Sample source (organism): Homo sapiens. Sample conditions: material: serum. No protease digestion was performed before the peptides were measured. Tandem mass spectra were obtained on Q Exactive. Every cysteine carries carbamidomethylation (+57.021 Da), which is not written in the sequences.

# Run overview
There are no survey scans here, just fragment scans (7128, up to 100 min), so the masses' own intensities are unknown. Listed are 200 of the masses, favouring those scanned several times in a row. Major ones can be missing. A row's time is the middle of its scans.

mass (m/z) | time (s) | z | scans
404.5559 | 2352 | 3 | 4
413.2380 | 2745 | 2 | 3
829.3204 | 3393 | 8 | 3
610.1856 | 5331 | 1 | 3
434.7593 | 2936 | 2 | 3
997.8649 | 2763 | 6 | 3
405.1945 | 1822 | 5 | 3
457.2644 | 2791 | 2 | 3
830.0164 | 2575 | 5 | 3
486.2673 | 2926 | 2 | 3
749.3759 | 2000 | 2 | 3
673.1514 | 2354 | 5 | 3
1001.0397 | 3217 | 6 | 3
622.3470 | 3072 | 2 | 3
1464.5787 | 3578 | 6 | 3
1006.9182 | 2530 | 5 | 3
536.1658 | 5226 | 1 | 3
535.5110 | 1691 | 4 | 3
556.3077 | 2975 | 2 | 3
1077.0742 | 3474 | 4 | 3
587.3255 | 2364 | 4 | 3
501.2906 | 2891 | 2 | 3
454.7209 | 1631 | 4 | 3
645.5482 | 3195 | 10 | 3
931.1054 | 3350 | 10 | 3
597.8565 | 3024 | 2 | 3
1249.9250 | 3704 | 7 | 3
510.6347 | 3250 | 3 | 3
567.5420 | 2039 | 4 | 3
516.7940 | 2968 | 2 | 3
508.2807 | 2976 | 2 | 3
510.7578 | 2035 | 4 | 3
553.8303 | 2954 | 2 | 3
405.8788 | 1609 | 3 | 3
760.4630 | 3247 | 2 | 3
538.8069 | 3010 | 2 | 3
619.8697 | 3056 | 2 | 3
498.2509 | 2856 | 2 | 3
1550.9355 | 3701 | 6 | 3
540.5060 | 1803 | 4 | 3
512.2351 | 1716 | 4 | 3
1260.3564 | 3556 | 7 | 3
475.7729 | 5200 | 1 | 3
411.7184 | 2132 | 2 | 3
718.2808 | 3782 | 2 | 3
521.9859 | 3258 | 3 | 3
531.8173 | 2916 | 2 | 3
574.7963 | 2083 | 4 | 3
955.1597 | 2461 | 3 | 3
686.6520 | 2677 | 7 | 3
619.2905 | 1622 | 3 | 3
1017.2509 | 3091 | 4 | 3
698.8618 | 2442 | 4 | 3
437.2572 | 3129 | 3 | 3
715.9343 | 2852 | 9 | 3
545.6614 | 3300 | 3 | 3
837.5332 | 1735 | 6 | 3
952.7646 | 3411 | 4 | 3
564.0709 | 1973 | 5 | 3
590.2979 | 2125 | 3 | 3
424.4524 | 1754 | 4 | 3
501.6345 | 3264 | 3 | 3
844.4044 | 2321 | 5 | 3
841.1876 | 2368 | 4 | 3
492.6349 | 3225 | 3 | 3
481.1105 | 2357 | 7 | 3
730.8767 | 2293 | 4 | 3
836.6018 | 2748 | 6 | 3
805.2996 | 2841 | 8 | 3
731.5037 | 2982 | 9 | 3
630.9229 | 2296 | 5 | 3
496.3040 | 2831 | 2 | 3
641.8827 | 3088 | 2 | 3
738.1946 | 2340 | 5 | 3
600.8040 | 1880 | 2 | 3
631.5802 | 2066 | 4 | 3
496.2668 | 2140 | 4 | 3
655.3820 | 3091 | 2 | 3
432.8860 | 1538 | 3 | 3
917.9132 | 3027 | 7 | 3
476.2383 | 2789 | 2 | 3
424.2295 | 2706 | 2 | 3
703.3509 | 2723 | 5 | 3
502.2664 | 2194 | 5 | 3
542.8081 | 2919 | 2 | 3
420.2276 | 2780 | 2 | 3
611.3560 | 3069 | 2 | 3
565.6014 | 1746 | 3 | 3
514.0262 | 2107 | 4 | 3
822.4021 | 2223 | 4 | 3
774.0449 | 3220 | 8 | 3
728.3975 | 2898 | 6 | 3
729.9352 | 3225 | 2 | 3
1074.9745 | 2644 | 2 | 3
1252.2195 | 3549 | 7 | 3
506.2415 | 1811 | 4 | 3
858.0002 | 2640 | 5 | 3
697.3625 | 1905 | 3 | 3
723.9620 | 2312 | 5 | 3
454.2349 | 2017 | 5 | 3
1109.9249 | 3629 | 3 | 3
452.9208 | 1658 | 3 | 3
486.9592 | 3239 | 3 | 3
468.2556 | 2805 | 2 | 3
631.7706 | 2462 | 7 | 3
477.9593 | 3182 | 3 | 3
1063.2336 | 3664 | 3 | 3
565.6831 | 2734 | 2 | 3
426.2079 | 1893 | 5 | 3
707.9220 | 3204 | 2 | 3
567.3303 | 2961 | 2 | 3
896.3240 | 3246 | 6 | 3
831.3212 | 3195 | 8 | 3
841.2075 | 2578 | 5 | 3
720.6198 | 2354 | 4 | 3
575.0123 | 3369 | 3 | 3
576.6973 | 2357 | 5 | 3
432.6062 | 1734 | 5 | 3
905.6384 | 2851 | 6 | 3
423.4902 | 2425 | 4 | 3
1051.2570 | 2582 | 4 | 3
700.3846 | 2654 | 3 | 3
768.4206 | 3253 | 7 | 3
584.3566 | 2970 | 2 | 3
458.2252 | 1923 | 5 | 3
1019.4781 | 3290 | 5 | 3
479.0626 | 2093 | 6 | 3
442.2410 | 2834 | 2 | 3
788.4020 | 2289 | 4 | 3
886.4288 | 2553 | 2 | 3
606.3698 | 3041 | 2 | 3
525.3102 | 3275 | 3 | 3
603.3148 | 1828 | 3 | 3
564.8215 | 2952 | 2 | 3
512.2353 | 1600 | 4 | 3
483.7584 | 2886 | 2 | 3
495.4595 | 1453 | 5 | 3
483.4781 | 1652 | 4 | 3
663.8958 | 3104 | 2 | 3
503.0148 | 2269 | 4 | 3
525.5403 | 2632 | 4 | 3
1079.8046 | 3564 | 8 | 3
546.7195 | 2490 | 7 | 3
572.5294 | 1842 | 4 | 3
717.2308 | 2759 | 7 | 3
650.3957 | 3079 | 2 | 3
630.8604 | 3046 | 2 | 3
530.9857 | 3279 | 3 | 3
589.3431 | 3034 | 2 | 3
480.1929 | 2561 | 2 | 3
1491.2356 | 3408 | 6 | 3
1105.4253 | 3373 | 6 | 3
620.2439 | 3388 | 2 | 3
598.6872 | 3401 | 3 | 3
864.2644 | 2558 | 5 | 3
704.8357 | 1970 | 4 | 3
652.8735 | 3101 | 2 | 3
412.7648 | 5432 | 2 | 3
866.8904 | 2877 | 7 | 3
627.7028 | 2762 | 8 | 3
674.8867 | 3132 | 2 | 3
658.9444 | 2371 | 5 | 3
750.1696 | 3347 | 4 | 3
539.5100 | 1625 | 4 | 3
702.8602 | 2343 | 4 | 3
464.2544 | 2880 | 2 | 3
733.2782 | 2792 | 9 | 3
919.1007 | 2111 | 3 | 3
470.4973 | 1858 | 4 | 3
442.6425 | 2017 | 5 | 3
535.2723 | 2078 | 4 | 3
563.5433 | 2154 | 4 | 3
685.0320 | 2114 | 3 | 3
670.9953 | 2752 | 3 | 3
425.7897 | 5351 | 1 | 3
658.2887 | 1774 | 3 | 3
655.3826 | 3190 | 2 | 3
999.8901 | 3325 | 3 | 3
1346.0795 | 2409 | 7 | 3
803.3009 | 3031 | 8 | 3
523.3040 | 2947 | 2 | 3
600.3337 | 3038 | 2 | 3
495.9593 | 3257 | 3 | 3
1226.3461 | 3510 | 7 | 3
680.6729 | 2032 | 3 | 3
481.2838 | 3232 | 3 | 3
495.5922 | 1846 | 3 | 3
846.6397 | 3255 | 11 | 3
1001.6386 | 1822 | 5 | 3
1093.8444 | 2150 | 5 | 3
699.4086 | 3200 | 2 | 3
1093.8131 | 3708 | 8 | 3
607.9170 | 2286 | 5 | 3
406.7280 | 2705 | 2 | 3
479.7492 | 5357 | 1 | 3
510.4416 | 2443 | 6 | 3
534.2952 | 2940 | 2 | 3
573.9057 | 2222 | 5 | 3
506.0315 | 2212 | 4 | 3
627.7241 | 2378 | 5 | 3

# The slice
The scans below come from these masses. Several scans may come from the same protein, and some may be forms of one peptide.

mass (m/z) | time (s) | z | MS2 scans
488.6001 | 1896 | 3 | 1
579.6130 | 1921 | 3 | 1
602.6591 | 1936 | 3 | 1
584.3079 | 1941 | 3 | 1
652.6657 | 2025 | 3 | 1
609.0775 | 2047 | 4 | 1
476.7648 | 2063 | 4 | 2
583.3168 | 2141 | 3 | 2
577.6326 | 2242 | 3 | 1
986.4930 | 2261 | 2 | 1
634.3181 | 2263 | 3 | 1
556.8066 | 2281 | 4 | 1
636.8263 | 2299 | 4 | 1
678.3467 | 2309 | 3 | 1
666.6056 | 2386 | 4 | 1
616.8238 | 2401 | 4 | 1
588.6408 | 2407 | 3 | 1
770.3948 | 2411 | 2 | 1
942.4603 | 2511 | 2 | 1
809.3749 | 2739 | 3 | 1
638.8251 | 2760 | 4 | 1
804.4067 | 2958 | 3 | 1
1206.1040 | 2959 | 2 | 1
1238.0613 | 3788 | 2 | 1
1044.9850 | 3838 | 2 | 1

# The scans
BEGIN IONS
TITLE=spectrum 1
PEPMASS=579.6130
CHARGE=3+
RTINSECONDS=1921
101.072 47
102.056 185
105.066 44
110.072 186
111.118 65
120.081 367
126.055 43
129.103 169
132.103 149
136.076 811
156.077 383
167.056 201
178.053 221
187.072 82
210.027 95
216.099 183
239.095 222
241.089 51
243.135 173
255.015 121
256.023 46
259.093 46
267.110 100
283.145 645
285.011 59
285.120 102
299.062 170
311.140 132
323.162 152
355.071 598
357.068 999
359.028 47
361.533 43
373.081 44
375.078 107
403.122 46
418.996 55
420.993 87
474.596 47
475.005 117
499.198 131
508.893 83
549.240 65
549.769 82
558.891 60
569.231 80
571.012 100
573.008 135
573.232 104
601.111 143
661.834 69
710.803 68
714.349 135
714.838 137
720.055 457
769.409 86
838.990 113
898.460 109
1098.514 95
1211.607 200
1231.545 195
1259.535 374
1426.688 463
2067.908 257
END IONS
Leading candidate: YFSQLSNNAKEAVEH
Match confidence: 90%
Protein: Apolipoprotein A-IV (APOA4, P06727)
Assignments: 101.072 is imm. Q, 102.056 is imm. E, 110.072 is imm. H, 120.081 is imm. F, 136.076 is imm. Y, 156.077 is y1, 267.110 is y2-H2O, 283.145 is a2, 285.120 is y2, 311.140 is b2, 549.769 is y10++, 1098.514 is y10, 1211.607 is y11, 1426.688 is y13

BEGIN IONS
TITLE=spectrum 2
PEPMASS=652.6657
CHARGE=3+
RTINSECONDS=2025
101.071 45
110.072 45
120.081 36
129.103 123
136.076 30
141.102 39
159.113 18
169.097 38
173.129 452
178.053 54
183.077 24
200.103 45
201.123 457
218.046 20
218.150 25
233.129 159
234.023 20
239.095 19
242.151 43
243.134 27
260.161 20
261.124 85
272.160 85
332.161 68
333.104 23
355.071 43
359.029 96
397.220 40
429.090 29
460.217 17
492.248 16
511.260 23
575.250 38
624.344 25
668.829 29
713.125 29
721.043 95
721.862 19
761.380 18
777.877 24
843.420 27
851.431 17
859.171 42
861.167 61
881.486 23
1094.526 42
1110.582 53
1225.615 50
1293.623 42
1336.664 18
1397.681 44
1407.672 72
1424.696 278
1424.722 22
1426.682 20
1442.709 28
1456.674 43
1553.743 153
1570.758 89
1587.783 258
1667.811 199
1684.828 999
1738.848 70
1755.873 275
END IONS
Leading candidate: SLAPYAQDTQEKLNHQL
Match confidence: 99%
Protein: Apolipoprotein A-IV (APOA4, P06727)
Assignments: 101.071 is imm. Q, 110.072 is imm. H, 136.076 is imm. Y, 141.102 is int AP-CO, 169.097 is int AP, 173.129 is a2, 200.103 is int AQ, 201.123 is b2, 233.129 is int PY-CO, 242.151 is y2-H2O, 243.134 is y2-NH3, 260.161 is y2, 261.124 is int PY, 272.160 is b3, 332.161 is int APY, 397.220 is y3, 460.217 is int PYAQ, 511.260 is y4, 575.250 is int PYAQD, 624.344 is y5, 668.829 is y11-NH3++, 881.486 is y7, 1110.582 is y9, 1225.615 is y10, 1336.664 is y11-NH3, 1407.672 is y12-NH3, 1424.722 is y12, 1570.758 is y13-NH3, 1587.783 is y13, 1667.811 is y14-NH3, 1684.828 is y14, 1738.848 is y15-NH3, 1755.873 is y15

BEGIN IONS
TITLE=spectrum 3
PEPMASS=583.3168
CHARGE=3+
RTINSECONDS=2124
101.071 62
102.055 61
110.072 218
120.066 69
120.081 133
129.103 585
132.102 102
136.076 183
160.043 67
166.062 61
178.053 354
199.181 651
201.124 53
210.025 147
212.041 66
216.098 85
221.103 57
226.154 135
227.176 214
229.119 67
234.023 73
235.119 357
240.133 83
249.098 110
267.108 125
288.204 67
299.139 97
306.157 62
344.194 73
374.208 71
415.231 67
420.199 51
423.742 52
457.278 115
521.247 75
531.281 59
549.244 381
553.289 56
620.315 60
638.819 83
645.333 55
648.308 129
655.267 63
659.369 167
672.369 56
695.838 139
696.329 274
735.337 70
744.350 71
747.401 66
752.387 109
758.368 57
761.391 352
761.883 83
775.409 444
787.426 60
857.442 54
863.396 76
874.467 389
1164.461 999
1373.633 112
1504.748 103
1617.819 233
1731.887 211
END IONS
Leading candidate: LLPHANEVSQKIGDNL
Match confidence: 90%
Protein: Apolipoprotein A-IV (APOA4, P06727)
Assignments: 101.071 is imm. Q, 102.055 is imm. E, 110.072 is imm. H, 132.102 is y1, 199.181 is a2, 227.176 is b2, 229.119 is y2-NH3, 306.157 is int PHA, 344.194 is int SQK, 420.199 is int PHAN, 457.278 is int SQKI, 531.281 is y5, 549.244 is int PHANE, 648.308 is int PHANEV, 659.369 is y6, 752.387 is y14-H2O++, 761.391 is y14++, 775.409 is b7, 787.426 is y7, 857.442 is b8-NH3, 874.467 is b8, 1504.748 is y14-NH3, 1617.819 is y15-NH3

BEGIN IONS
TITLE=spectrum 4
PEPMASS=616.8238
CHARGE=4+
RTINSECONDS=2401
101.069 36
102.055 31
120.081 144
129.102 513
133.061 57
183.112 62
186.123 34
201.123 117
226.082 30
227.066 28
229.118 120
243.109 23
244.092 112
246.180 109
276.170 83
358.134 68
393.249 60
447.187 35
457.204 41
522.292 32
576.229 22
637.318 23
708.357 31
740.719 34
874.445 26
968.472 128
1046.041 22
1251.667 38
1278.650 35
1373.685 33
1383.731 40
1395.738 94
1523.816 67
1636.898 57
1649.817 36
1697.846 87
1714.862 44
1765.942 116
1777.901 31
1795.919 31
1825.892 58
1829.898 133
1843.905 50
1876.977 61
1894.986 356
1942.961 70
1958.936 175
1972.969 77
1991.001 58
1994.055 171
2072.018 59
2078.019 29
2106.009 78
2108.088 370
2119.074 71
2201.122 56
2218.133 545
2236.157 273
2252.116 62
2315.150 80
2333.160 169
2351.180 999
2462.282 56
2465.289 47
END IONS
Leading candidate: IDQNVEELKGRLTPYADEFKV
Match confidence: 99%
Protein: Apolipoprotein A-IV (APOA4, P06727)
Assignments: 101.069 is imm. Q, 102.055 is imm. E, 120.081 is imm. F, 186.123 is int KG, 201.123 is a2, 229.118 is b2, 243.109 is int QN, 244.092 is int DQ, 246.180 is y2, 276.170 is int FK, 358.134 is int DQN, 393.249 is y3, 447.187 is int PYAD, 457.204 is int DQNV, 522.292 is y4, 576.229 is int PYADE, 637.318 is y5, 708.357 is y6, 968.472 is y8, 1046.041 is y18-NH3++, 1523.816 is y13, 1636.898 is y14, 1765.942 is y15, 1876.977 is y16-H2O, 1894.986 is y16, 1994.055 is y17, 2072.018 is b18, 2108.088 is y18, 2218.133 is y19-H2O, 2236.157 is y19, 2333.160 is y20-H2O, 2351.180 is y20

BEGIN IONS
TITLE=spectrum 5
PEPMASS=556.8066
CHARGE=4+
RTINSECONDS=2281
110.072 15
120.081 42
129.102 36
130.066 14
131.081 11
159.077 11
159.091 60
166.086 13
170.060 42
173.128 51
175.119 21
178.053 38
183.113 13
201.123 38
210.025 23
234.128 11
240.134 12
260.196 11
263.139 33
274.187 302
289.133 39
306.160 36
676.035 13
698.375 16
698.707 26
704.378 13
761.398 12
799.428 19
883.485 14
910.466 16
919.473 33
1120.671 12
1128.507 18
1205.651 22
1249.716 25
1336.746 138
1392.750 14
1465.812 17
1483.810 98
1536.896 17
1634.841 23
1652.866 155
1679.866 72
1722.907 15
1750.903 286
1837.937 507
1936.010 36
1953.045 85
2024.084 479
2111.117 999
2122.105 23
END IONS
Leading candidate: ISASAEELRQRLAPLAEDVR
Match confidence: 90%
Protein: Apolipoprotein A-IV (APOA4, P06727)
Assignments: 131.081 is int SA-CO, 159.077 is int SA, 173.128 is a2, 175.119 is y1, 183.113 is b2-H2O, 201.123 is b2, 274.187 is y2, 704.378 is y19+++, 799.428 is y7, 1536.896 is y13, 1936.010 is y17-NH3, 1953.045 is y17, 2024.084 is y18, 2111.117 is y19

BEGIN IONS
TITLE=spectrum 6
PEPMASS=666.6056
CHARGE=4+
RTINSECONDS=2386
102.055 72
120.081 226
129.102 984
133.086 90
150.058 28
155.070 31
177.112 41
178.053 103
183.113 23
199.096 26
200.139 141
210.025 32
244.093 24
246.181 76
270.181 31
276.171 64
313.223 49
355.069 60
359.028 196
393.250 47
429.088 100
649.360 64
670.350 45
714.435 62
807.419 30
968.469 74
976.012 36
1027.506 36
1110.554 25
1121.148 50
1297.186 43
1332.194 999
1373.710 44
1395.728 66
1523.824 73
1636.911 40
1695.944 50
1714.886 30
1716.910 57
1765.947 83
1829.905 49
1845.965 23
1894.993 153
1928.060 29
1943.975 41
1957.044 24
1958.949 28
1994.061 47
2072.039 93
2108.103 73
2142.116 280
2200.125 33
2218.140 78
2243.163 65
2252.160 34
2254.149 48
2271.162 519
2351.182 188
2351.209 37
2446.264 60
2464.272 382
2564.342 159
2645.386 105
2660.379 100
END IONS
Compared with scan 4, this peptide measures about 199.13 Da heavier. Shared peaks include scan 4's y8, y13, y14, y15, y16, y17, y18 and y20. Shifted by that mass: that scan's b18 to 2271.162 (b20 here).
Leading candidate: AKIDQNVEELKGRLTPYADEFKV
Match confidence: 99%
Protein: Apolipoprotein A-IV (APOA4, P06727)
Assignments: 102.055 is imm. E, 120.081 is imm. F, 183.113 is b2-NH3, 200.139 is b2, 244.093 is int DQ, 246.181 is y2, 276.171 is int FK, 313.223 is b3, 393.250 is y3, 670.350 is b6, 968.469 is y8, 1027.506 is b9, 1395.728 is y12, 1523.824 is y13, 1636.911 is y14, 1695.944 is b15, 1765.947 is y15, 1894.993 is y16, 1994.061 is y17, 2108.103 is y18, 2142.116 is b19, 2218.140 is y19-H2O, 2243.163 is a20, 2254.149 is b20-NH3, 2271.162 is b20, 2351.182 is y20, 2446.264 is y21-H2O, 2464.272 is y21

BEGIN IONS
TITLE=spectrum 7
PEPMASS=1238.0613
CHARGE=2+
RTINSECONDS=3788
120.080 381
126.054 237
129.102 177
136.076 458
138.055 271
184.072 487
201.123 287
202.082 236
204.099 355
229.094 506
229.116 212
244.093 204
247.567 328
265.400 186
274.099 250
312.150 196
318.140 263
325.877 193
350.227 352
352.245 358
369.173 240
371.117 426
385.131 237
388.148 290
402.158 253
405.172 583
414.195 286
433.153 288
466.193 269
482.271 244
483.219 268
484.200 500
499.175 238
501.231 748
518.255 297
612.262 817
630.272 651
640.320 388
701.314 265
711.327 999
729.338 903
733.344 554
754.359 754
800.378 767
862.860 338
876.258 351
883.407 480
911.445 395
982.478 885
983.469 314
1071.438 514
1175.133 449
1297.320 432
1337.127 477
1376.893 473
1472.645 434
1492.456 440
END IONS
Leading candidate: EVSADQVATVMWDYFSQLSNNA
Match confidence: 90%
Protein: Apolipoprotein A-IV (APOA4, P06727)
Assignments: 120.080 is imm. F, 136.076 is imm. Y, 184.072 is int SN-H2O, 201.123 is a2, 202.082 is int SN, 204.099 is y2, 229.094 is int NN, 229.116 is b2, 244.093 is int DQ, 318.140 is y3, 369.173 is b4-H2O, 388.148 is y4-NH3, 402.158 is int SADQ, 405.172 is y4, 414.195 is int ADQV, 433.153 is int MWD, 484.200 is b5-H2O, 501.231 is y5-NH3, 518.255 is y5, 612.262 is b6-H2O, 630.272 is b6, 711.327 is b7-H2O, 729.338 is b7, 733.344 is y7, 800.378 is b8, 883.407 is b9-H2O, 982.478 is b10-H2O, 983.469 is b10-NH3

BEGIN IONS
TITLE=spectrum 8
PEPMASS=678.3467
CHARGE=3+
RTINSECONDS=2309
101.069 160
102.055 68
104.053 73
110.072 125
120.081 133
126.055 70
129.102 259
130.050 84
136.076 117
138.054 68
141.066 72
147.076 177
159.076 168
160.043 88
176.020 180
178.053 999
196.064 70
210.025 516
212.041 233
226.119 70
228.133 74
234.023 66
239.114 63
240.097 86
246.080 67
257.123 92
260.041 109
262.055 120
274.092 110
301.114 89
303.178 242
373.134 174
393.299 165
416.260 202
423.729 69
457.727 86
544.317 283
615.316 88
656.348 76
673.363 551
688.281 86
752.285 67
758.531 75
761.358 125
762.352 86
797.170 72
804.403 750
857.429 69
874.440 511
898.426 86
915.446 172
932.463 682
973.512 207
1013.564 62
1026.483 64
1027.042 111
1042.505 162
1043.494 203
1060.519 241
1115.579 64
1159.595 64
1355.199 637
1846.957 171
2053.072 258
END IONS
Leading candidate: GENFNKALVQQMEQLRQ
Match confidence: 99%
Protein: Apolipoprotein A-IV (APOA4, P06727)
Assignments: 102.055 is imm. E, 104.053 is imm. M, 120.081 is imm. F, 130.050 is y1-NH3, 147.076 is y1, 159.076 is a2, 228.133 is int VQ, 257.123 is int QQ, 301.114 is b3, 303.178 is y2, 416.260 is y3, 457.727 is y7-H2O++, 544.317 is y4, 615.316 is b11++, 673.363 is y5, 761.358 is b7, 804.403 is y6, 874.440 is b8, 932.463 is y7, 973.512 is b9, 1042.505 is y8-H2O, 1043.494 is y8-NH3, 1060.519 is y8, 1159.595 is y9, 1846.957 is y15

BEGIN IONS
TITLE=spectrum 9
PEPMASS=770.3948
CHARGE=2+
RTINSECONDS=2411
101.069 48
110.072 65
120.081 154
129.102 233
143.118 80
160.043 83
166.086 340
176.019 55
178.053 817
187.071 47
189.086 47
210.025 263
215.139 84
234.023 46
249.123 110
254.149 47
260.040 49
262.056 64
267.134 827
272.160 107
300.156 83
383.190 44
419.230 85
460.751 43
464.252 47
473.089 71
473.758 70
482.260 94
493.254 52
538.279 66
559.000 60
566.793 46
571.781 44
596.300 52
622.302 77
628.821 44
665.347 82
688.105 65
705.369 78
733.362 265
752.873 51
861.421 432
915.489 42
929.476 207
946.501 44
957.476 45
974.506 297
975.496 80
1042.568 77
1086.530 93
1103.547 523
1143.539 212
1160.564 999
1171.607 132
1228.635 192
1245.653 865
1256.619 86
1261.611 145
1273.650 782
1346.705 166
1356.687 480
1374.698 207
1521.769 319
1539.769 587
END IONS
Leading candidate: (-17.03)-QEKLNHQLEGLTF
Match confidence: 99%
Protein: Apolipoprotein A-IV (APOA4, P06727)
Assignments: 101.069 is imm. Q, 110.072 is imm. H, 120.081 is imm. F, 166.086 is y1, 187.071 is int EG, 215.139 is int LT, 249.123 is y2-H2O, 254.149 is int GLT-H2O, 267.134 is y2, 272.160 is int GLT, 300.156 is int LEG, 419.230 is y4-H2O, 464.252 is b4-H2O, 482.260 is b4, 493.254 is int LNHQ, 571.781 is b10-H2O++, 596.300 is b5, 628.821 is b11-NH3++, 705.369 is a6, 733.362 is b6, 861.421 is b7, 957.476 is b8-NH3, 974.506 is b8, 1086.530 is b9-NH3, 1103.547 is b9, 1143.539 is b10-NH3, 1160.564 is b10, 1171.607 is y10, 1245.653 is a11, 1256.619 is b11-NH3, 1273.650 is b11, 1346.705 is a12, 1356.687 is b12-H2O, 1374.698 is b12, 1539.769 is prec

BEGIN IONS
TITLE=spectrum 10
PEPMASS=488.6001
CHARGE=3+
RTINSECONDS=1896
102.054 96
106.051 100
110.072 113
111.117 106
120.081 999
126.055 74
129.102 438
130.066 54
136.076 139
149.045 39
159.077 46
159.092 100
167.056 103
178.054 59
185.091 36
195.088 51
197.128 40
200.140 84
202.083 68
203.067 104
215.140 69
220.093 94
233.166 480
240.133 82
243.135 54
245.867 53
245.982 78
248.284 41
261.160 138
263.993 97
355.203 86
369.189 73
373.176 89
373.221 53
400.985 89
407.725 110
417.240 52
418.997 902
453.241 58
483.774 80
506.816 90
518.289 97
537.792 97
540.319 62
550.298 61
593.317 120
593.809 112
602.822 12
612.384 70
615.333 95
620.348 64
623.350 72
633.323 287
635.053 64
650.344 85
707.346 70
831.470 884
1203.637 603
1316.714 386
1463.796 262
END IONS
Leading candidate: FLEKDLRDKVNS
Match confidence: 99%
Protein: Apolipoprotein A-IV (APOA4, P06727)
Assignments: 102.054 is imm. E, 106.051 is y1, 120.081 is imm. F, 202.083 is y2-H2O, 203.067 is y2-NH3, 215.140 is int LE-CO, 220.093 is y2, 233.166 is a2, 243.135 is int LE, 261.160 is b2, 407.725 is y7-NH3++, 518.289 is b4, 537.792 is y9++, 593.317 is y10-H2O++, 593.809 is y10-NH3++, 633.323 is b5, 650.344 is y11-NH3++, 831.470 is y7, 1203.637 is y10, 1316.714 is y11, 1463.796 is prec

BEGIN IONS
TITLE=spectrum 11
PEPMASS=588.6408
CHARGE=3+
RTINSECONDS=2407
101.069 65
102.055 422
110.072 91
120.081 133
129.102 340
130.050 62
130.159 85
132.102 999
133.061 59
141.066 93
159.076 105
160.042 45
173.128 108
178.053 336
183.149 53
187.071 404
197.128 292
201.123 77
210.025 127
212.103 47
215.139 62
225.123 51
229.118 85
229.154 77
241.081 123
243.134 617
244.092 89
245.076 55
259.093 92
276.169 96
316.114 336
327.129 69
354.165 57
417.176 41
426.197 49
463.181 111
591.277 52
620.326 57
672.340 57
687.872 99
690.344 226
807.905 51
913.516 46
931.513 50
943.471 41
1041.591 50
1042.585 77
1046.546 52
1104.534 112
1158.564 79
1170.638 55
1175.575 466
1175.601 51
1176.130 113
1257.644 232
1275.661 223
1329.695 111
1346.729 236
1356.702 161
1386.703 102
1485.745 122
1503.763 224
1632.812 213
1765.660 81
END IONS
Leading candidate: ADEFKVKIDQTVEEL
Match confidence: 99%
Protein: Apolipoprotein A-IV (APOA4, P06727)
Assignments: 101.069 is imm. Q, 102.055 is imm. E, 120.081 is imm. F, 132.102 is y1, 159.076 is a2, 173.128 is int TV-CO, 187.071 is b2, 201.123 is int TV, 229.118 is int ID, 241.081 is int EE-H2O, 243.134 is y2-H2O, 244.092 is int DQ, 245.076 is int DE, 259.093 is int EE, 276.169 is int FK, 316.114 is b3, 463.181 is b4, 591.277 is b5, 672.340 is b6-H2O, 687.872 is b12++, 690.344 is b6, 807.905 is b14-H2O++, 913.516 is b8-H2O, 931.513 is b8, 1046.546 is b9, 1257.644 is b11-H2O, 1275.661 is b11, 1356.702 is b12-H2O, 1485.745 is b13-H2O, 1503.763 is b13, 1632.812 is b14

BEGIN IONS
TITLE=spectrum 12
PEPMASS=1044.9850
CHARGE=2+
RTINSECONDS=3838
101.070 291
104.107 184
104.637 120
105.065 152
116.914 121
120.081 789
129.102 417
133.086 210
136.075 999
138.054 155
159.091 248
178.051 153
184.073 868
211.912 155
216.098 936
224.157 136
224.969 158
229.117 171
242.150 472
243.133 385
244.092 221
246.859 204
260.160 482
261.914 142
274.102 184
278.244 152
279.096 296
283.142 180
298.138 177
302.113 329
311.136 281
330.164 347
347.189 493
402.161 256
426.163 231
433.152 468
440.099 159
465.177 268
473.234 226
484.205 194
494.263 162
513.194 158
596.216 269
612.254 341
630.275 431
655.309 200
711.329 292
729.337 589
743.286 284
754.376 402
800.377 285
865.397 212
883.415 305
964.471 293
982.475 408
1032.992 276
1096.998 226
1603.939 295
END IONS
Relative to scan 7, the neutral mass is about 386.15 Da lighter. Recurring here: scan 7's b2, b6, b7 and b8. Shifted by that mass: that scan's y7 to 347.189 (y3 here).
Leading candidate: EVSADQVATVMWDYFSQL
Match confidence: 90%
Protein: Apolipoprotein A-IV (APOA4, P06727)
Assignments: 101.070 is imm. Q, 120.081 is imm. F, 136.075 is imm. Y, 159.091 is imm. W, 229.117 is b2, 242.150 is y2-H2O, 243.133 is y2-NH3, 260.160 is y2, 274.102 is int SAD, 298.138 is b3-H2O, 330.164 is y3-NH3, 347.189 is y3, 402.161 is int SADQ, 426.163 is int DYF, 433.152 is int MWD, 465.177 is int WDY, 484.205 is b5-H2O, 494.263 is y4, 513.194 is int DYFS, 596.216 is int MWDY, 612.254 is b6-H2O, 630.275 is b6, 711.329 is b7-H2O, 729.337 is b7, 800.377 is b8, 883.415 is b9-H2O, 982.475 is b10-H2O

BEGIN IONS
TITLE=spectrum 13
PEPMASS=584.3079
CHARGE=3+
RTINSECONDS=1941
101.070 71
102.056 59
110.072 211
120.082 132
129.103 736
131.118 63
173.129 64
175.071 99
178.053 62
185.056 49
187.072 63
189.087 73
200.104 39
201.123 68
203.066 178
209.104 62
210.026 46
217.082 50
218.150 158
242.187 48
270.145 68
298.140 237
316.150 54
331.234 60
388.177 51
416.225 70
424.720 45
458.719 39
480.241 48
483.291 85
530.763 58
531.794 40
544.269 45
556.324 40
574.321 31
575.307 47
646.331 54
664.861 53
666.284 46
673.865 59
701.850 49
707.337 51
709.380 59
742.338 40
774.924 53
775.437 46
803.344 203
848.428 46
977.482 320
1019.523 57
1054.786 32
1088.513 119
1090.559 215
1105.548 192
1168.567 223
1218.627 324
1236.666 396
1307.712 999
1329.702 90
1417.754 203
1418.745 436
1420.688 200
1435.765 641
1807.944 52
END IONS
Leading candidate: DSLQASLRPHADELKA
Match confidence: 99%
Protein: Apolipoprotein A-IV (APOA4, P06727)
Assignments: 101.070 is imm. Q, 102.056 is imm. E, 110.072 is imm. H, 175.071 is a2, 185.056 is b2-H2O, 187.072 is int AD, 200.104 is int QA, 201.123 is y2-NH3, 203.066 is b2, 209.104 is int HA, 218.150 is y2, 242.187 is int LK, 298.140 is b3-H2O, 316.150 is b3, 331.234 is y3, 575.307 is y5, 646.331 is y6, 701.850 is b13-H2O++, 709.380 is y13-H2O++, 774.924 is y14++, 1019.523 is y9-NH3, 1236.666 is y11, 1307.712 is y12, 1417.754 is y13-H2O, 1418.745 is y13-NH3, 1420.688 is b13, 1435.765 is y13

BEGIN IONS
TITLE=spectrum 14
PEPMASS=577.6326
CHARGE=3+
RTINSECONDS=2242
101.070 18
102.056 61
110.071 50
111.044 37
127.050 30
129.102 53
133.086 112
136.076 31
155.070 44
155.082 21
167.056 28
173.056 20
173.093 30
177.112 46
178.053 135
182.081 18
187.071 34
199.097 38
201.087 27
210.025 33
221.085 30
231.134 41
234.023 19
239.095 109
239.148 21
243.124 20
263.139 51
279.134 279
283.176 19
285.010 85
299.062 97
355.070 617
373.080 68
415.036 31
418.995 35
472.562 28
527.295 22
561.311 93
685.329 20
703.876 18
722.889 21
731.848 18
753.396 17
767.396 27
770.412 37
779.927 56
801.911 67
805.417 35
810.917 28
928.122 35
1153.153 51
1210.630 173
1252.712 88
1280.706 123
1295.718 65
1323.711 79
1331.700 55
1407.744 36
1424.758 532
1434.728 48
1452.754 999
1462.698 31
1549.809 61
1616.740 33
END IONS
Leading candidate: GDNLRELQQRLEPY
Match confidence: 99%
Protein: Apolipoprotein A-IV (APOA4, P06727)
Assignments: 101.070 is imm. Q, 102.056 is imm. E, 136.076 is imm. Y, 173.056 is b2, 182.081 is y1, 279.134 is y2, 527.295 is int RELQ, 685.329 is b6, 722.889 is y11++, 779.927 is y12++, 805.417 is y6, 1210.630 is b10, 1295.718 is a11, 1323.711 is b11, 1331.700 is y10, 1424.758 is a12, 1434.728 is b12-H2O, 1452.754 is b12, 1549.809 is b13

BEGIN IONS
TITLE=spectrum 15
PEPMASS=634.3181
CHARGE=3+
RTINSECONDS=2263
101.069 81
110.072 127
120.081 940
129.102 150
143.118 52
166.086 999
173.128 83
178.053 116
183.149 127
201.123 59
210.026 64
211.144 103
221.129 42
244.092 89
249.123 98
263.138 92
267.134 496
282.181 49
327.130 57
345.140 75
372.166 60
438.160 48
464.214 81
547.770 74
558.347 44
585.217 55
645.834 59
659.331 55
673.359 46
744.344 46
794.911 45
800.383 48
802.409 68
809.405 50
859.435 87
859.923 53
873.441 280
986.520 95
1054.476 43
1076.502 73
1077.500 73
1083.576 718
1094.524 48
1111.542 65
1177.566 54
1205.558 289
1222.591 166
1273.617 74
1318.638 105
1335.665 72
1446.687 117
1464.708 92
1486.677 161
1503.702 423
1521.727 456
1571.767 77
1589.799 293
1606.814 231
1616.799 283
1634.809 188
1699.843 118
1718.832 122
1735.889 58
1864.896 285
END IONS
Relative to scan 9, the neutral mass is about 361.16 Da heavier. Shared peaks include that scan's y1 and y2. Shifted by that mass: that scan's b6 to 1094.524 (b9 here), b7 to 1222.591 (b10 here), b8 to 1335.665 (b11 here), b9 to 1464.708 (b12 here), b10 to 1521.727 (b13 here).
Leading candidate: QDTQEKLNHQLEGLTF
Match confidence: 99%
Protein: Apolipoprotein A-IV (APOA4, P06727)
Assignments: 101.069 is a1, 110.072 is imm. H, 120.081 is imm. F, 166.086 is y1, 244.092 is b2, 249.123 is y2-H2O, 267.134 is y2, 327.130 is b3-H2O, 345.140 is b3, 547.770 is b9++, 585.217 is b5-NH3, 659.331 is b11-H2O++, 809.405 is b14-NH3++, 859.435 is b15-H2O++, 859.923 is b15-NH3++, 1076.502 is b9-H2O, 1077.500 is b9-NH3, 1094.524 is b9, 1205.558 is b10-NH3, 1222.591 is b10, 1318.638 is b11-NH3, 1335.665 is b11, 1446.687 is b12-H2O, 1464.708 is b12, 1521.727 is b13, 1606.814 is a14, 1616.799 is b14-H2O, 1634.809 is b14, 1718.832 is b15-NH3

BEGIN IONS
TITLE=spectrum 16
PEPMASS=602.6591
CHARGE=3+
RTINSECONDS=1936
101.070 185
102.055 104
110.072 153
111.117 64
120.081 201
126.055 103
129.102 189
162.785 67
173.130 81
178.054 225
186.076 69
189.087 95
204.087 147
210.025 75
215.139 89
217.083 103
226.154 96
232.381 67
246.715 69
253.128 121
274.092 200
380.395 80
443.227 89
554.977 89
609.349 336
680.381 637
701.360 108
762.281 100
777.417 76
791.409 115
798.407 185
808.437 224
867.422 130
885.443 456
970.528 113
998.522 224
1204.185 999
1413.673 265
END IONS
Leading candidate: VLRENADSLQASLRPH
Match confidence: 90%
Protein: Apolipoprotein A-IV (APOA4, P06727)
Assignments: 101.070 is imm. Q, 102.055 is imm. E, 110.072 is imm. H, 253.128 is y2, 443.227 is b8++, 609.349 is y5, 680.381 is y6, 777.417 is b14++, 791.409 is y7-NH3, 798.407 is b7, 808.437 is y7, 867.422 is b8-H2O, 885.443 is b8, 970.528 is a9, 998.522 is b9

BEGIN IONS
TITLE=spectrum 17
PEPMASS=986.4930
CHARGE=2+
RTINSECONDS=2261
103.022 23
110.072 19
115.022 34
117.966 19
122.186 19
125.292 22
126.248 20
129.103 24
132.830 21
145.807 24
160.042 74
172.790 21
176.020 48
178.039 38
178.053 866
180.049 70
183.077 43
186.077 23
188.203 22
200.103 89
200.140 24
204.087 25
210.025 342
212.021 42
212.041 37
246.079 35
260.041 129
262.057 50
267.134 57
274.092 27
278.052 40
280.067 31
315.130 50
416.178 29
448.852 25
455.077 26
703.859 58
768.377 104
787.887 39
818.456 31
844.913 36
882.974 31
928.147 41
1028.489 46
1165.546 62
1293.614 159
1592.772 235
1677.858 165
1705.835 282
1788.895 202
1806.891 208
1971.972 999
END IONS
Relative to scan 15, this peptide measures about 71.04 Da heavier. Shared peaks include scan 15's y2. Shifted by that mass: scan 15's b2 to 315.130 (b3 here), b3 to 416.178 (b4 here), b9 to 1165.546 (b10 here), b10 to 1293.614 (b11 here), b13 to 1592.772 (b14 here).
Leading candidate: AQDTQEKLNHQLEGLTF
Match confidence: 99%
Protein: Apolipoprotein A-IV (APOA4, P06727)
Assignments: 110.072 is imm. H, 183.077 is b2-NH3, 200.103 is b2, 267.134 is y2, 315.130 is b3, 416.178 is b4, 703.859 is b12++, 768.377 is b13++, 787.887 is b14-H2O++, 844.913 is b15-NH3++, 1028.489 is b9, 1165.546 is b10, 1293.614 is b11, 1592.772 is b14, 1677.858 is a15, 1705.835 is b15, 1788.895 is b16-H2O, 1806.891 is b16, 1971.972 is prec

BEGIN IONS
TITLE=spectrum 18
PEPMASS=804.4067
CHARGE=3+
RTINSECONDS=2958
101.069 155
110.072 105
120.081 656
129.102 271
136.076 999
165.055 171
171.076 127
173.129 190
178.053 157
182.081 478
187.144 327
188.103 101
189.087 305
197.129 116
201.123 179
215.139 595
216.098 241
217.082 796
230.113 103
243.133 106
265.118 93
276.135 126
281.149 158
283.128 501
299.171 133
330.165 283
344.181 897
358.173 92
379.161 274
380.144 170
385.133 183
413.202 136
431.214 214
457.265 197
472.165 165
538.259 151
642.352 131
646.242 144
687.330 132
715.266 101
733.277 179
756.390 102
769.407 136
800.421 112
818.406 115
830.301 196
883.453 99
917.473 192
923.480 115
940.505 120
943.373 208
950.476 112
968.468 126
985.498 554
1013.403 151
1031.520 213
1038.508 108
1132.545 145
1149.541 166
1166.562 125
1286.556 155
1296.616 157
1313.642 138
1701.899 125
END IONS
Leading candidate: SELTQQLNALFQDKLGEVNTY
Match confidence: 99%
Protein: Apolipoprotein A-IV (APOA4, P06727)
Assignments: 101.069 is imm. Q, 120.081 is imm. F, 136.076 is imm. Y, 182.081 is y1, 187.144 is int LT-CO, 188.103 is int NT-CO, 189.087 is a2, 197.129 is int LT-H2O, 215.139 is int LT, 216.098 is int NT, 217.082 is b2, 230.113 is int TQ, 243.133 is int EL, 265.118 is y2-H2O, 276.135 is int FQ, 283.128 is y2, 299.171 is int LNA, 330.165 is b3, 344.181 is int ELT, 358.173 is int TQQ, 379.161 is y3-H2O, 380.144 is y3-NH3, 413.202 is b4-H2O, 431.214 is b4, 687.330 is b6, 800.421 is b7, 923.480 is y8, 968.468 is b9-NH3, 985.498 is b9, 1038.508 is y9, 1149.541 is y10-NH3, 1166.562 is y10, 1296.616 is y11-NH3, 1313.642 is y11

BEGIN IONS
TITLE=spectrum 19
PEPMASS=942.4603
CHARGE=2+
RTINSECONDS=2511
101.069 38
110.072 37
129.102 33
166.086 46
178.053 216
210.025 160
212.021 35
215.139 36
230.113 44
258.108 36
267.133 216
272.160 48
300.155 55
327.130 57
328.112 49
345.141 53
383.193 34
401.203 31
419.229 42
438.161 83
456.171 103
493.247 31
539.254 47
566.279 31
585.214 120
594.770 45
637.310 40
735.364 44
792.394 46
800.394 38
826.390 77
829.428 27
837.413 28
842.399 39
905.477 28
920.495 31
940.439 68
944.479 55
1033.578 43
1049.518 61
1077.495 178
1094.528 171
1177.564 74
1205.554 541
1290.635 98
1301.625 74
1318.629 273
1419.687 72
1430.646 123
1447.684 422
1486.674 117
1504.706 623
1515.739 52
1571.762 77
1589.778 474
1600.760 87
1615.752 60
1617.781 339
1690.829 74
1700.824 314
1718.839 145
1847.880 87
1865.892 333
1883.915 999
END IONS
Relative to scan 15, this peptide measures about 17.03 Da lighter. Shared peaks include that scan's y1 and y2. Shifted by that mass, divided by the ion's charge: scan 15's b3 to 328.112, b9 to 1077.495, b9++ to 539.254, b10 to 1205.554, b11 to 1318.629.
Leading candidate: (-17.03)-QDTQEKLNHQLEGLTF
Match confidence: 99%
Protein: Apolipoprotein A-IV (APOA4, P06727)
Assignments: 101.069 is imm. Q, 110.072 is imm. H, 166.086 is y1, 215.139 is int LT, 230.113 is int TQ, 258.108 is int QE, 267.133 is y2, 272.160 is int GLT, 300.155 is int LEG, 327.130 is int DTQ-H2O, 328.112 is b3, 345.141 is int DTQ, 401.203 is int EGLT, 419.229 is y4-H2O, 438.161 is b4-H2O, 456.171 is b4, 493.247 is int LNHQ, 539.254 is b9++, 566.279 is y5, 585.214 is b5, 594.770 is b10-NH3++, 800.394 is b14-H2O++, 826.390 is b7, 829.428 is y14++, 940.439 is b8, 944.479 is y8, 1077.495 is b9, 1177.564 is a10, 1205.554 is b10, 1290.635 is a11, 1301.625 is b11-NH3, 1318.629 is b11, 1419.687 is a12, 1430.646 is b12-NH3, 1447.684 is b12, 1486.674 is b13-H2O, 1504.706 is b13, 1600.760 is b14-NH3, 1617.781 is b14, 1690.829 is a15, 1700.824 is b15-H2O, 1718.839 is b15, 1883.915 is prec

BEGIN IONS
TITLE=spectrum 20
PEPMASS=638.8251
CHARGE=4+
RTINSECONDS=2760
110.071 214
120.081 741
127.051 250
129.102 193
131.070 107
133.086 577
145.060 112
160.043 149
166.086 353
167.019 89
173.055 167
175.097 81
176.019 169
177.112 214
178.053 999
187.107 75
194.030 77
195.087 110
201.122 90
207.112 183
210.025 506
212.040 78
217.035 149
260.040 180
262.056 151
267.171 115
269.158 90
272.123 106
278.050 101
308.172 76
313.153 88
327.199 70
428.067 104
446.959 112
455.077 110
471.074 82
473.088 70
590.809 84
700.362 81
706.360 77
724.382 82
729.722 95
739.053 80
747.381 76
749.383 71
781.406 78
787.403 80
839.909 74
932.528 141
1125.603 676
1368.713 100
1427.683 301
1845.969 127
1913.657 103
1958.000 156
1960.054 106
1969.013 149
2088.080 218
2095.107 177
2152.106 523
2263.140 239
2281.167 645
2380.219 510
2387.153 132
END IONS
Leading candidate: GDVEGHLSFLEKDLRDKVNSFF
Match confidence: 90%
Protein: Apolipoprotein A-IV (APOA4, P06727)
Assignments: 110.071 is imm. H, 120.081 is imm. F, 145.060 is a2, 166.086 is y1, 173.055 is b2, 195.087 is int GH, 201.122 is int LS, 272.123 is b3, 308.172 is int GHL, 313.153 is y2, 747.381 is b20+++, 749.383 is y12++, 1125.603 is y9, 1368.713 is y11, 1427.683 is b13, 1958.000 is y16, 2095.107 is y17, 2152.106 is y18, 2263.140 is y19-H2O, 2281.167 is y19, 2380.219 is y20, 2387.153 is b21

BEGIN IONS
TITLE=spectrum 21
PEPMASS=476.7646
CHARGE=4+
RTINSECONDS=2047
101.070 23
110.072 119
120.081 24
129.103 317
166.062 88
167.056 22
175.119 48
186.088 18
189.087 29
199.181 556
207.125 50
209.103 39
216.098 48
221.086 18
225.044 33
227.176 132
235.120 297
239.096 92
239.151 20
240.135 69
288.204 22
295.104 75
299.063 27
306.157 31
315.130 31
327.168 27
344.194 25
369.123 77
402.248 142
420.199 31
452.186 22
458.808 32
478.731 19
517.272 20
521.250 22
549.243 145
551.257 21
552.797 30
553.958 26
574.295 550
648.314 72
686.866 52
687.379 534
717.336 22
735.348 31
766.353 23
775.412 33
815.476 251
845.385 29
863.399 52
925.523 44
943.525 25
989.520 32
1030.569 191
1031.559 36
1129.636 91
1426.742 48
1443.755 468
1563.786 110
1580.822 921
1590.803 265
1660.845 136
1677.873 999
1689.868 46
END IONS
Relative to scan 3, this peptide measures about 156.10 Da heavier. Recurring here: that scan's b2 and b7. Moved by the same mass: scan 3's y1 to 288.204 (y2 here), y5 to 687.379 (y6 here), y6 to 815.476 (y7 here).
Leading candidate: LLPHANEVSQKIGDNLR
Match confidence: 99%
Protein: Apolipoprotein A-IV (APOA4, P06727)
Assignments: 101.070 is imm. Q, 110.072 is imm. H, 175.119 is y1, 186.088 is int AN, 199.181 is a2, 207.125 is int PH-CO, 209.103 is int HA, 216.098 is int SQ, 227.176 is b2, 235.120 is int PH, 288.204 is y2, 306.157 is int PHA, 315.130 is int ANE, 344.194 is y6++, 402.248 is y3, 420.199 is int PHAN, 517.272 is y4, 549.243 is int PHANE, 574.295 is y5, 648.314 is int PHANEV, 686.866 is y12++, 687.379 is y6, 775.412 is b7, 815.476 is y7, 925.523 is y8-H2O, 1030.569 is y9, 1129.636 is y10, 1426.742 is y13-NH3, 1443.755 is y13, 1563.786 is y14-NH3, 1580.822 is y14, 1660.845 is y15-NH3, 1677.873 is y15

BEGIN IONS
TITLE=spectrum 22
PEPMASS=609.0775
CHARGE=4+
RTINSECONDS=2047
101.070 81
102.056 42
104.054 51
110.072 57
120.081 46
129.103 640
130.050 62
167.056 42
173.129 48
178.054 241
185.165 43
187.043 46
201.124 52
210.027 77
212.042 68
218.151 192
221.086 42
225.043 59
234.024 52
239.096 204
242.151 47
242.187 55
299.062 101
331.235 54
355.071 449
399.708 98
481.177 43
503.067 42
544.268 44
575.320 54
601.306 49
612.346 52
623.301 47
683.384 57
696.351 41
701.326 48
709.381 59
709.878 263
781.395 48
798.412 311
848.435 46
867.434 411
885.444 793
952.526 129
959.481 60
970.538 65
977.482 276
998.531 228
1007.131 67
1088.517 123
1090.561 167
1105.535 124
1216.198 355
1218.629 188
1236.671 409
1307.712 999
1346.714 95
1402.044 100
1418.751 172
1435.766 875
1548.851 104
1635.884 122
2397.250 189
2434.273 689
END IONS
Against scan 16, this peptide measures about 627.33 Da heavier. Shared peaks include that scan's b7, b8 and b9. Moved by the same mass: scan 16's y5 to 1236.671 (y11 here), y6 to 1307.712 (y12 here), y7 to 1435.766 (y13 here).
Leading candidate: VLRENADSLQASLRPHADELKA
Match confidence: 90%
Protein: Apolipoprotein A-IV (APOA4, P06727)
Assignments: 101.070 is imm. Q, 102.056 is imm. E, 110.072 is imm. H, 185.165 is a2, 201.124 is y2-NH3, 218.151 is y2, 242.151 is int LQ, 242.187 is int LK, 331.235 is y3, 399.708 is b7++, 575.320 is y10++, 612.346 is b5, 683.384 is b6, 709.381 is y13-H2O++, 709.878 is y13-NH3++, 798.412 is b7, 867.434 is b8-H2O, 885.444 is b8, 970.538 is a9, 998.531 is b9, 1236.671 is y11, 1307.712 is y12, 1418.751 is y13-NH3, 1435.766 is y13, 1548.851 is y14, 1635.884 is y15

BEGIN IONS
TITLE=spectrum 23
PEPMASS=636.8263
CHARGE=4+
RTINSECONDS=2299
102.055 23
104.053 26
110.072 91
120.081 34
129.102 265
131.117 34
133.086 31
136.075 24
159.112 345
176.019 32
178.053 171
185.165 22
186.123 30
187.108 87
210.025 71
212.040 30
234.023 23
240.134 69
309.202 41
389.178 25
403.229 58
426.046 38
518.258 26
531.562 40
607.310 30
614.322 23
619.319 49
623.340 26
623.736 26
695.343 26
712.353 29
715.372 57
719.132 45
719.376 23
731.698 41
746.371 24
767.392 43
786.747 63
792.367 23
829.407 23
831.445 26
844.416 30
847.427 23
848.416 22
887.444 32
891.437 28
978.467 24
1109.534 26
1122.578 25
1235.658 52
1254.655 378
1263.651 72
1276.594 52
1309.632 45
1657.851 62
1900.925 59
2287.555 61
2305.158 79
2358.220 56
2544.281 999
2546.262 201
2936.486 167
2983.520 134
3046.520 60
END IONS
Leading candidate: (-17.03)-QKLGPHAGDVEGHLSFLEKDLRD
Match confidence: 90%
Protein: Apolipoprotein A-IV (APOA4, P06727)
Assignments: 102.055 is imm. E, 110.072 is imm. H, 120.081 is imm. F, 240.134 is b2, 403.229 is y3, 518.258 is y4, 712.353 is y19+++, 715.372 is y12++, 746.371 is b15-H2O++, 887.444 is b9, 1122.578 is y9, 1235.658 is y10, 1309.632 is b13, 1657.851 is y14, 1900.925 is y17, 2305.158 is y21, 2544.281 is prec

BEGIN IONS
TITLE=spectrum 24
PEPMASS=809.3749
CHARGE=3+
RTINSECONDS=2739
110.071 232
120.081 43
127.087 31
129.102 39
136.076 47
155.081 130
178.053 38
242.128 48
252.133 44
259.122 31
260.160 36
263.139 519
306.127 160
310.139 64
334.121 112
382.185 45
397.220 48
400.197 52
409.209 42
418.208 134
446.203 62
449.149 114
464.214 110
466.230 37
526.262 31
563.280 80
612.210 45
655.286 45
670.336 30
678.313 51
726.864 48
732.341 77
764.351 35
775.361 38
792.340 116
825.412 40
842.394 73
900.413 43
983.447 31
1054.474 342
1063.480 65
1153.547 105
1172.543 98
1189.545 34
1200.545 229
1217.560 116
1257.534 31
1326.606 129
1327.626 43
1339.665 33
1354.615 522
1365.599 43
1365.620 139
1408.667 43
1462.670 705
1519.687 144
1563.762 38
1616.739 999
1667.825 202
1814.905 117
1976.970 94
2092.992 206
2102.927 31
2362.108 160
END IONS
Leading candidate: M(+15.99)WDYFSQLSNNAKEAVEHLQ
Match confidence: 98%
Protein: Apolipoprotein A-IV (APOA4, P06727)
Assignments: 110.071 is imm. H, 120.081 is imm. F, 136.076 is imm. Y, 260.160 is y2, 306.127 is a2, 334.121 is b2, 397.220 is y3, 449.149 is b3, 526.262 is y4, 612.210 is b4, 670.336 is y12++, 792.340 is b13-H2O++, 825.412 is y7, 1339.665 is y12, 1563.762 is y14-NH3, 1667.825 is y15, 1814.905 is y16, 2092.992 is y18

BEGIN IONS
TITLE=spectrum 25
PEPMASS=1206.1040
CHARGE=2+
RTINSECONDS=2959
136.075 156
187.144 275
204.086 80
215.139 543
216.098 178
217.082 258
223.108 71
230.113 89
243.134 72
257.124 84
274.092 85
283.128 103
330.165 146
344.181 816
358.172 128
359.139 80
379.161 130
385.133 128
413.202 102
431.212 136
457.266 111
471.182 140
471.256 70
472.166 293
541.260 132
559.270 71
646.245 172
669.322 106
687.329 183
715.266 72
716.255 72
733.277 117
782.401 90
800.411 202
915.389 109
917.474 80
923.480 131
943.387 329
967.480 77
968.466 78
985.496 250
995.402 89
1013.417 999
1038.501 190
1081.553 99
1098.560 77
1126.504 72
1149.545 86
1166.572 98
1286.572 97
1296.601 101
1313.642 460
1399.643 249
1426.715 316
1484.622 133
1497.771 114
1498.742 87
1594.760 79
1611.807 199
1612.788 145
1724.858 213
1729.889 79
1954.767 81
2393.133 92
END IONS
The same neutral mass as scan 18, at another charge and at about the same time. Recurring here: scan 18's b6, b7, b9, y2, y8, y9, y10 and y11.
Leading candidate: SELTQQLNALFQDKLGEVNTY
Match confidence: 99%
Protein: Apolipoprotein A-IV (APOA4, P06727)
Assignments: 136.075 is imm. Y, 187.144 is int LT-CO, 215.139 is int LT, 216.098 is int NT, 217.082 is b2, 230.113 is int TQ, 243.134 is int EL, 257.124 is int QQ, 283.128 is y2, 330.165 is b3, 344.181 is int ELT, 358.172 is int TQQ, 379.161 is y3-H2O, 413.202 is b4-H2O, 431.212 is b4, 471.256 is int LTQQ, 541.260 is b5-H2O, 559.270 is b5, 669.322 is b6-H2O, 687.329 is b6, 782.401 is b7-H2O, 800.411 is b7, 923.480 is y8, 967.480 is b9-H2O, 968.466 is b9-NH3, 985.496 is b9, 1038.501 is y9, 1081.553 is b10-NH3, 1098.560 is b10, 1149.545 is y10-NH3, 1166.572 is y10, 1296.601 is y11-NH3, 1313.642 is y11, 1426.715 is y12, 1497.771 is y13, 1594.760 is y14-NH3, 1611.807 is y14, 1724.858 is y15, 1729.889 is b15

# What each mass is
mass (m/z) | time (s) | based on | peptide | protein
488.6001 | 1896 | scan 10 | FLEKDLRDKVNS | APOA4
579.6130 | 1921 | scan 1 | YFSQLSNNAKEAVEH | APOA4
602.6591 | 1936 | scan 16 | VLRENADSLQASLRPH | APOA4
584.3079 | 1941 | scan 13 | DSLQASLRPHADELKA | APOA4
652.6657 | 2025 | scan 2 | SLAPYAQDTQEKLNHQL | APOA4
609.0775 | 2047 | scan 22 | VLRENADSLQASLRPHADELKA | APOA4
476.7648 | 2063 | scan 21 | LLPHANEVSQKIGDNLR | APOA4
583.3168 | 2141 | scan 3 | LLPHANEVSQKIGDNL | APOA4
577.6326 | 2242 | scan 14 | GDNLRELQQRLEPY | APOA4
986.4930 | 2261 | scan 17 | AQDTQEKLNHQLEGLTF | APOA4
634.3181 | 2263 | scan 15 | QDTQEKLNHQLEGLTF | APOA4
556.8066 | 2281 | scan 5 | ISASAEELRQRLAPLAEDVR | APOA4
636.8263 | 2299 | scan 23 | (-17.03)-QKLGPHAGDVEGHLSFLEKDLRD | APOA4
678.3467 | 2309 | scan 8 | GENFNKALVQQMEQLRQ | APOA4
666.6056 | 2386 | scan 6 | AKIDQNVEELKGRLTPYADEFKV | APOA4
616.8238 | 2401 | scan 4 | IDQNVEELKGRLTPYADEFKV | APOA4
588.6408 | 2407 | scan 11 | ADEFKVKIDQTVEEL | APOA4
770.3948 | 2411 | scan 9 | (-17.03)-QEKLNHQLEGLTF | APOA4
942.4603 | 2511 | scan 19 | (-17.03)-QDTQEKLNHQLEGLTF | APOA4
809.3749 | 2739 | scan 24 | M(+15.99)WDYFSQLSNNAKEAVEHLQ | APOA4
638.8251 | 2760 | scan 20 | GDVEGHLSFLEKDLRDKVNSFF | APOA4
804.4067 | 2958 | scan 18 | SELTQQLNALFQDKLGEVNTY | APOA4
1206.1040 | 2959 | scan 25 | SELTQQLNALFQDKLGEVNTY | APOA4
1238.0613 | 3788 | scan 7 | EVSADQVATVMWDYFSQLSNNA | APOA4
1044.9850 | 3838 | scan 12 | EVSADQVATVMWDYFSQL | APOA4

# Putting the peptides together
- Scans 1, 2, 3, 4, 5, 6, 7, 8, 9, 10, 11, 12, 13, 14, 15, 16, 17, 18, 19, 20, 21, 22, 23, 24 and 25: 23 peptides of Apolipoprotein A-IV (APOA4, P06727). These scans cover residues 21-50, 52-72, 113-138, 167-219, 222-243, 256-275 and 311-355 of its 396 residues.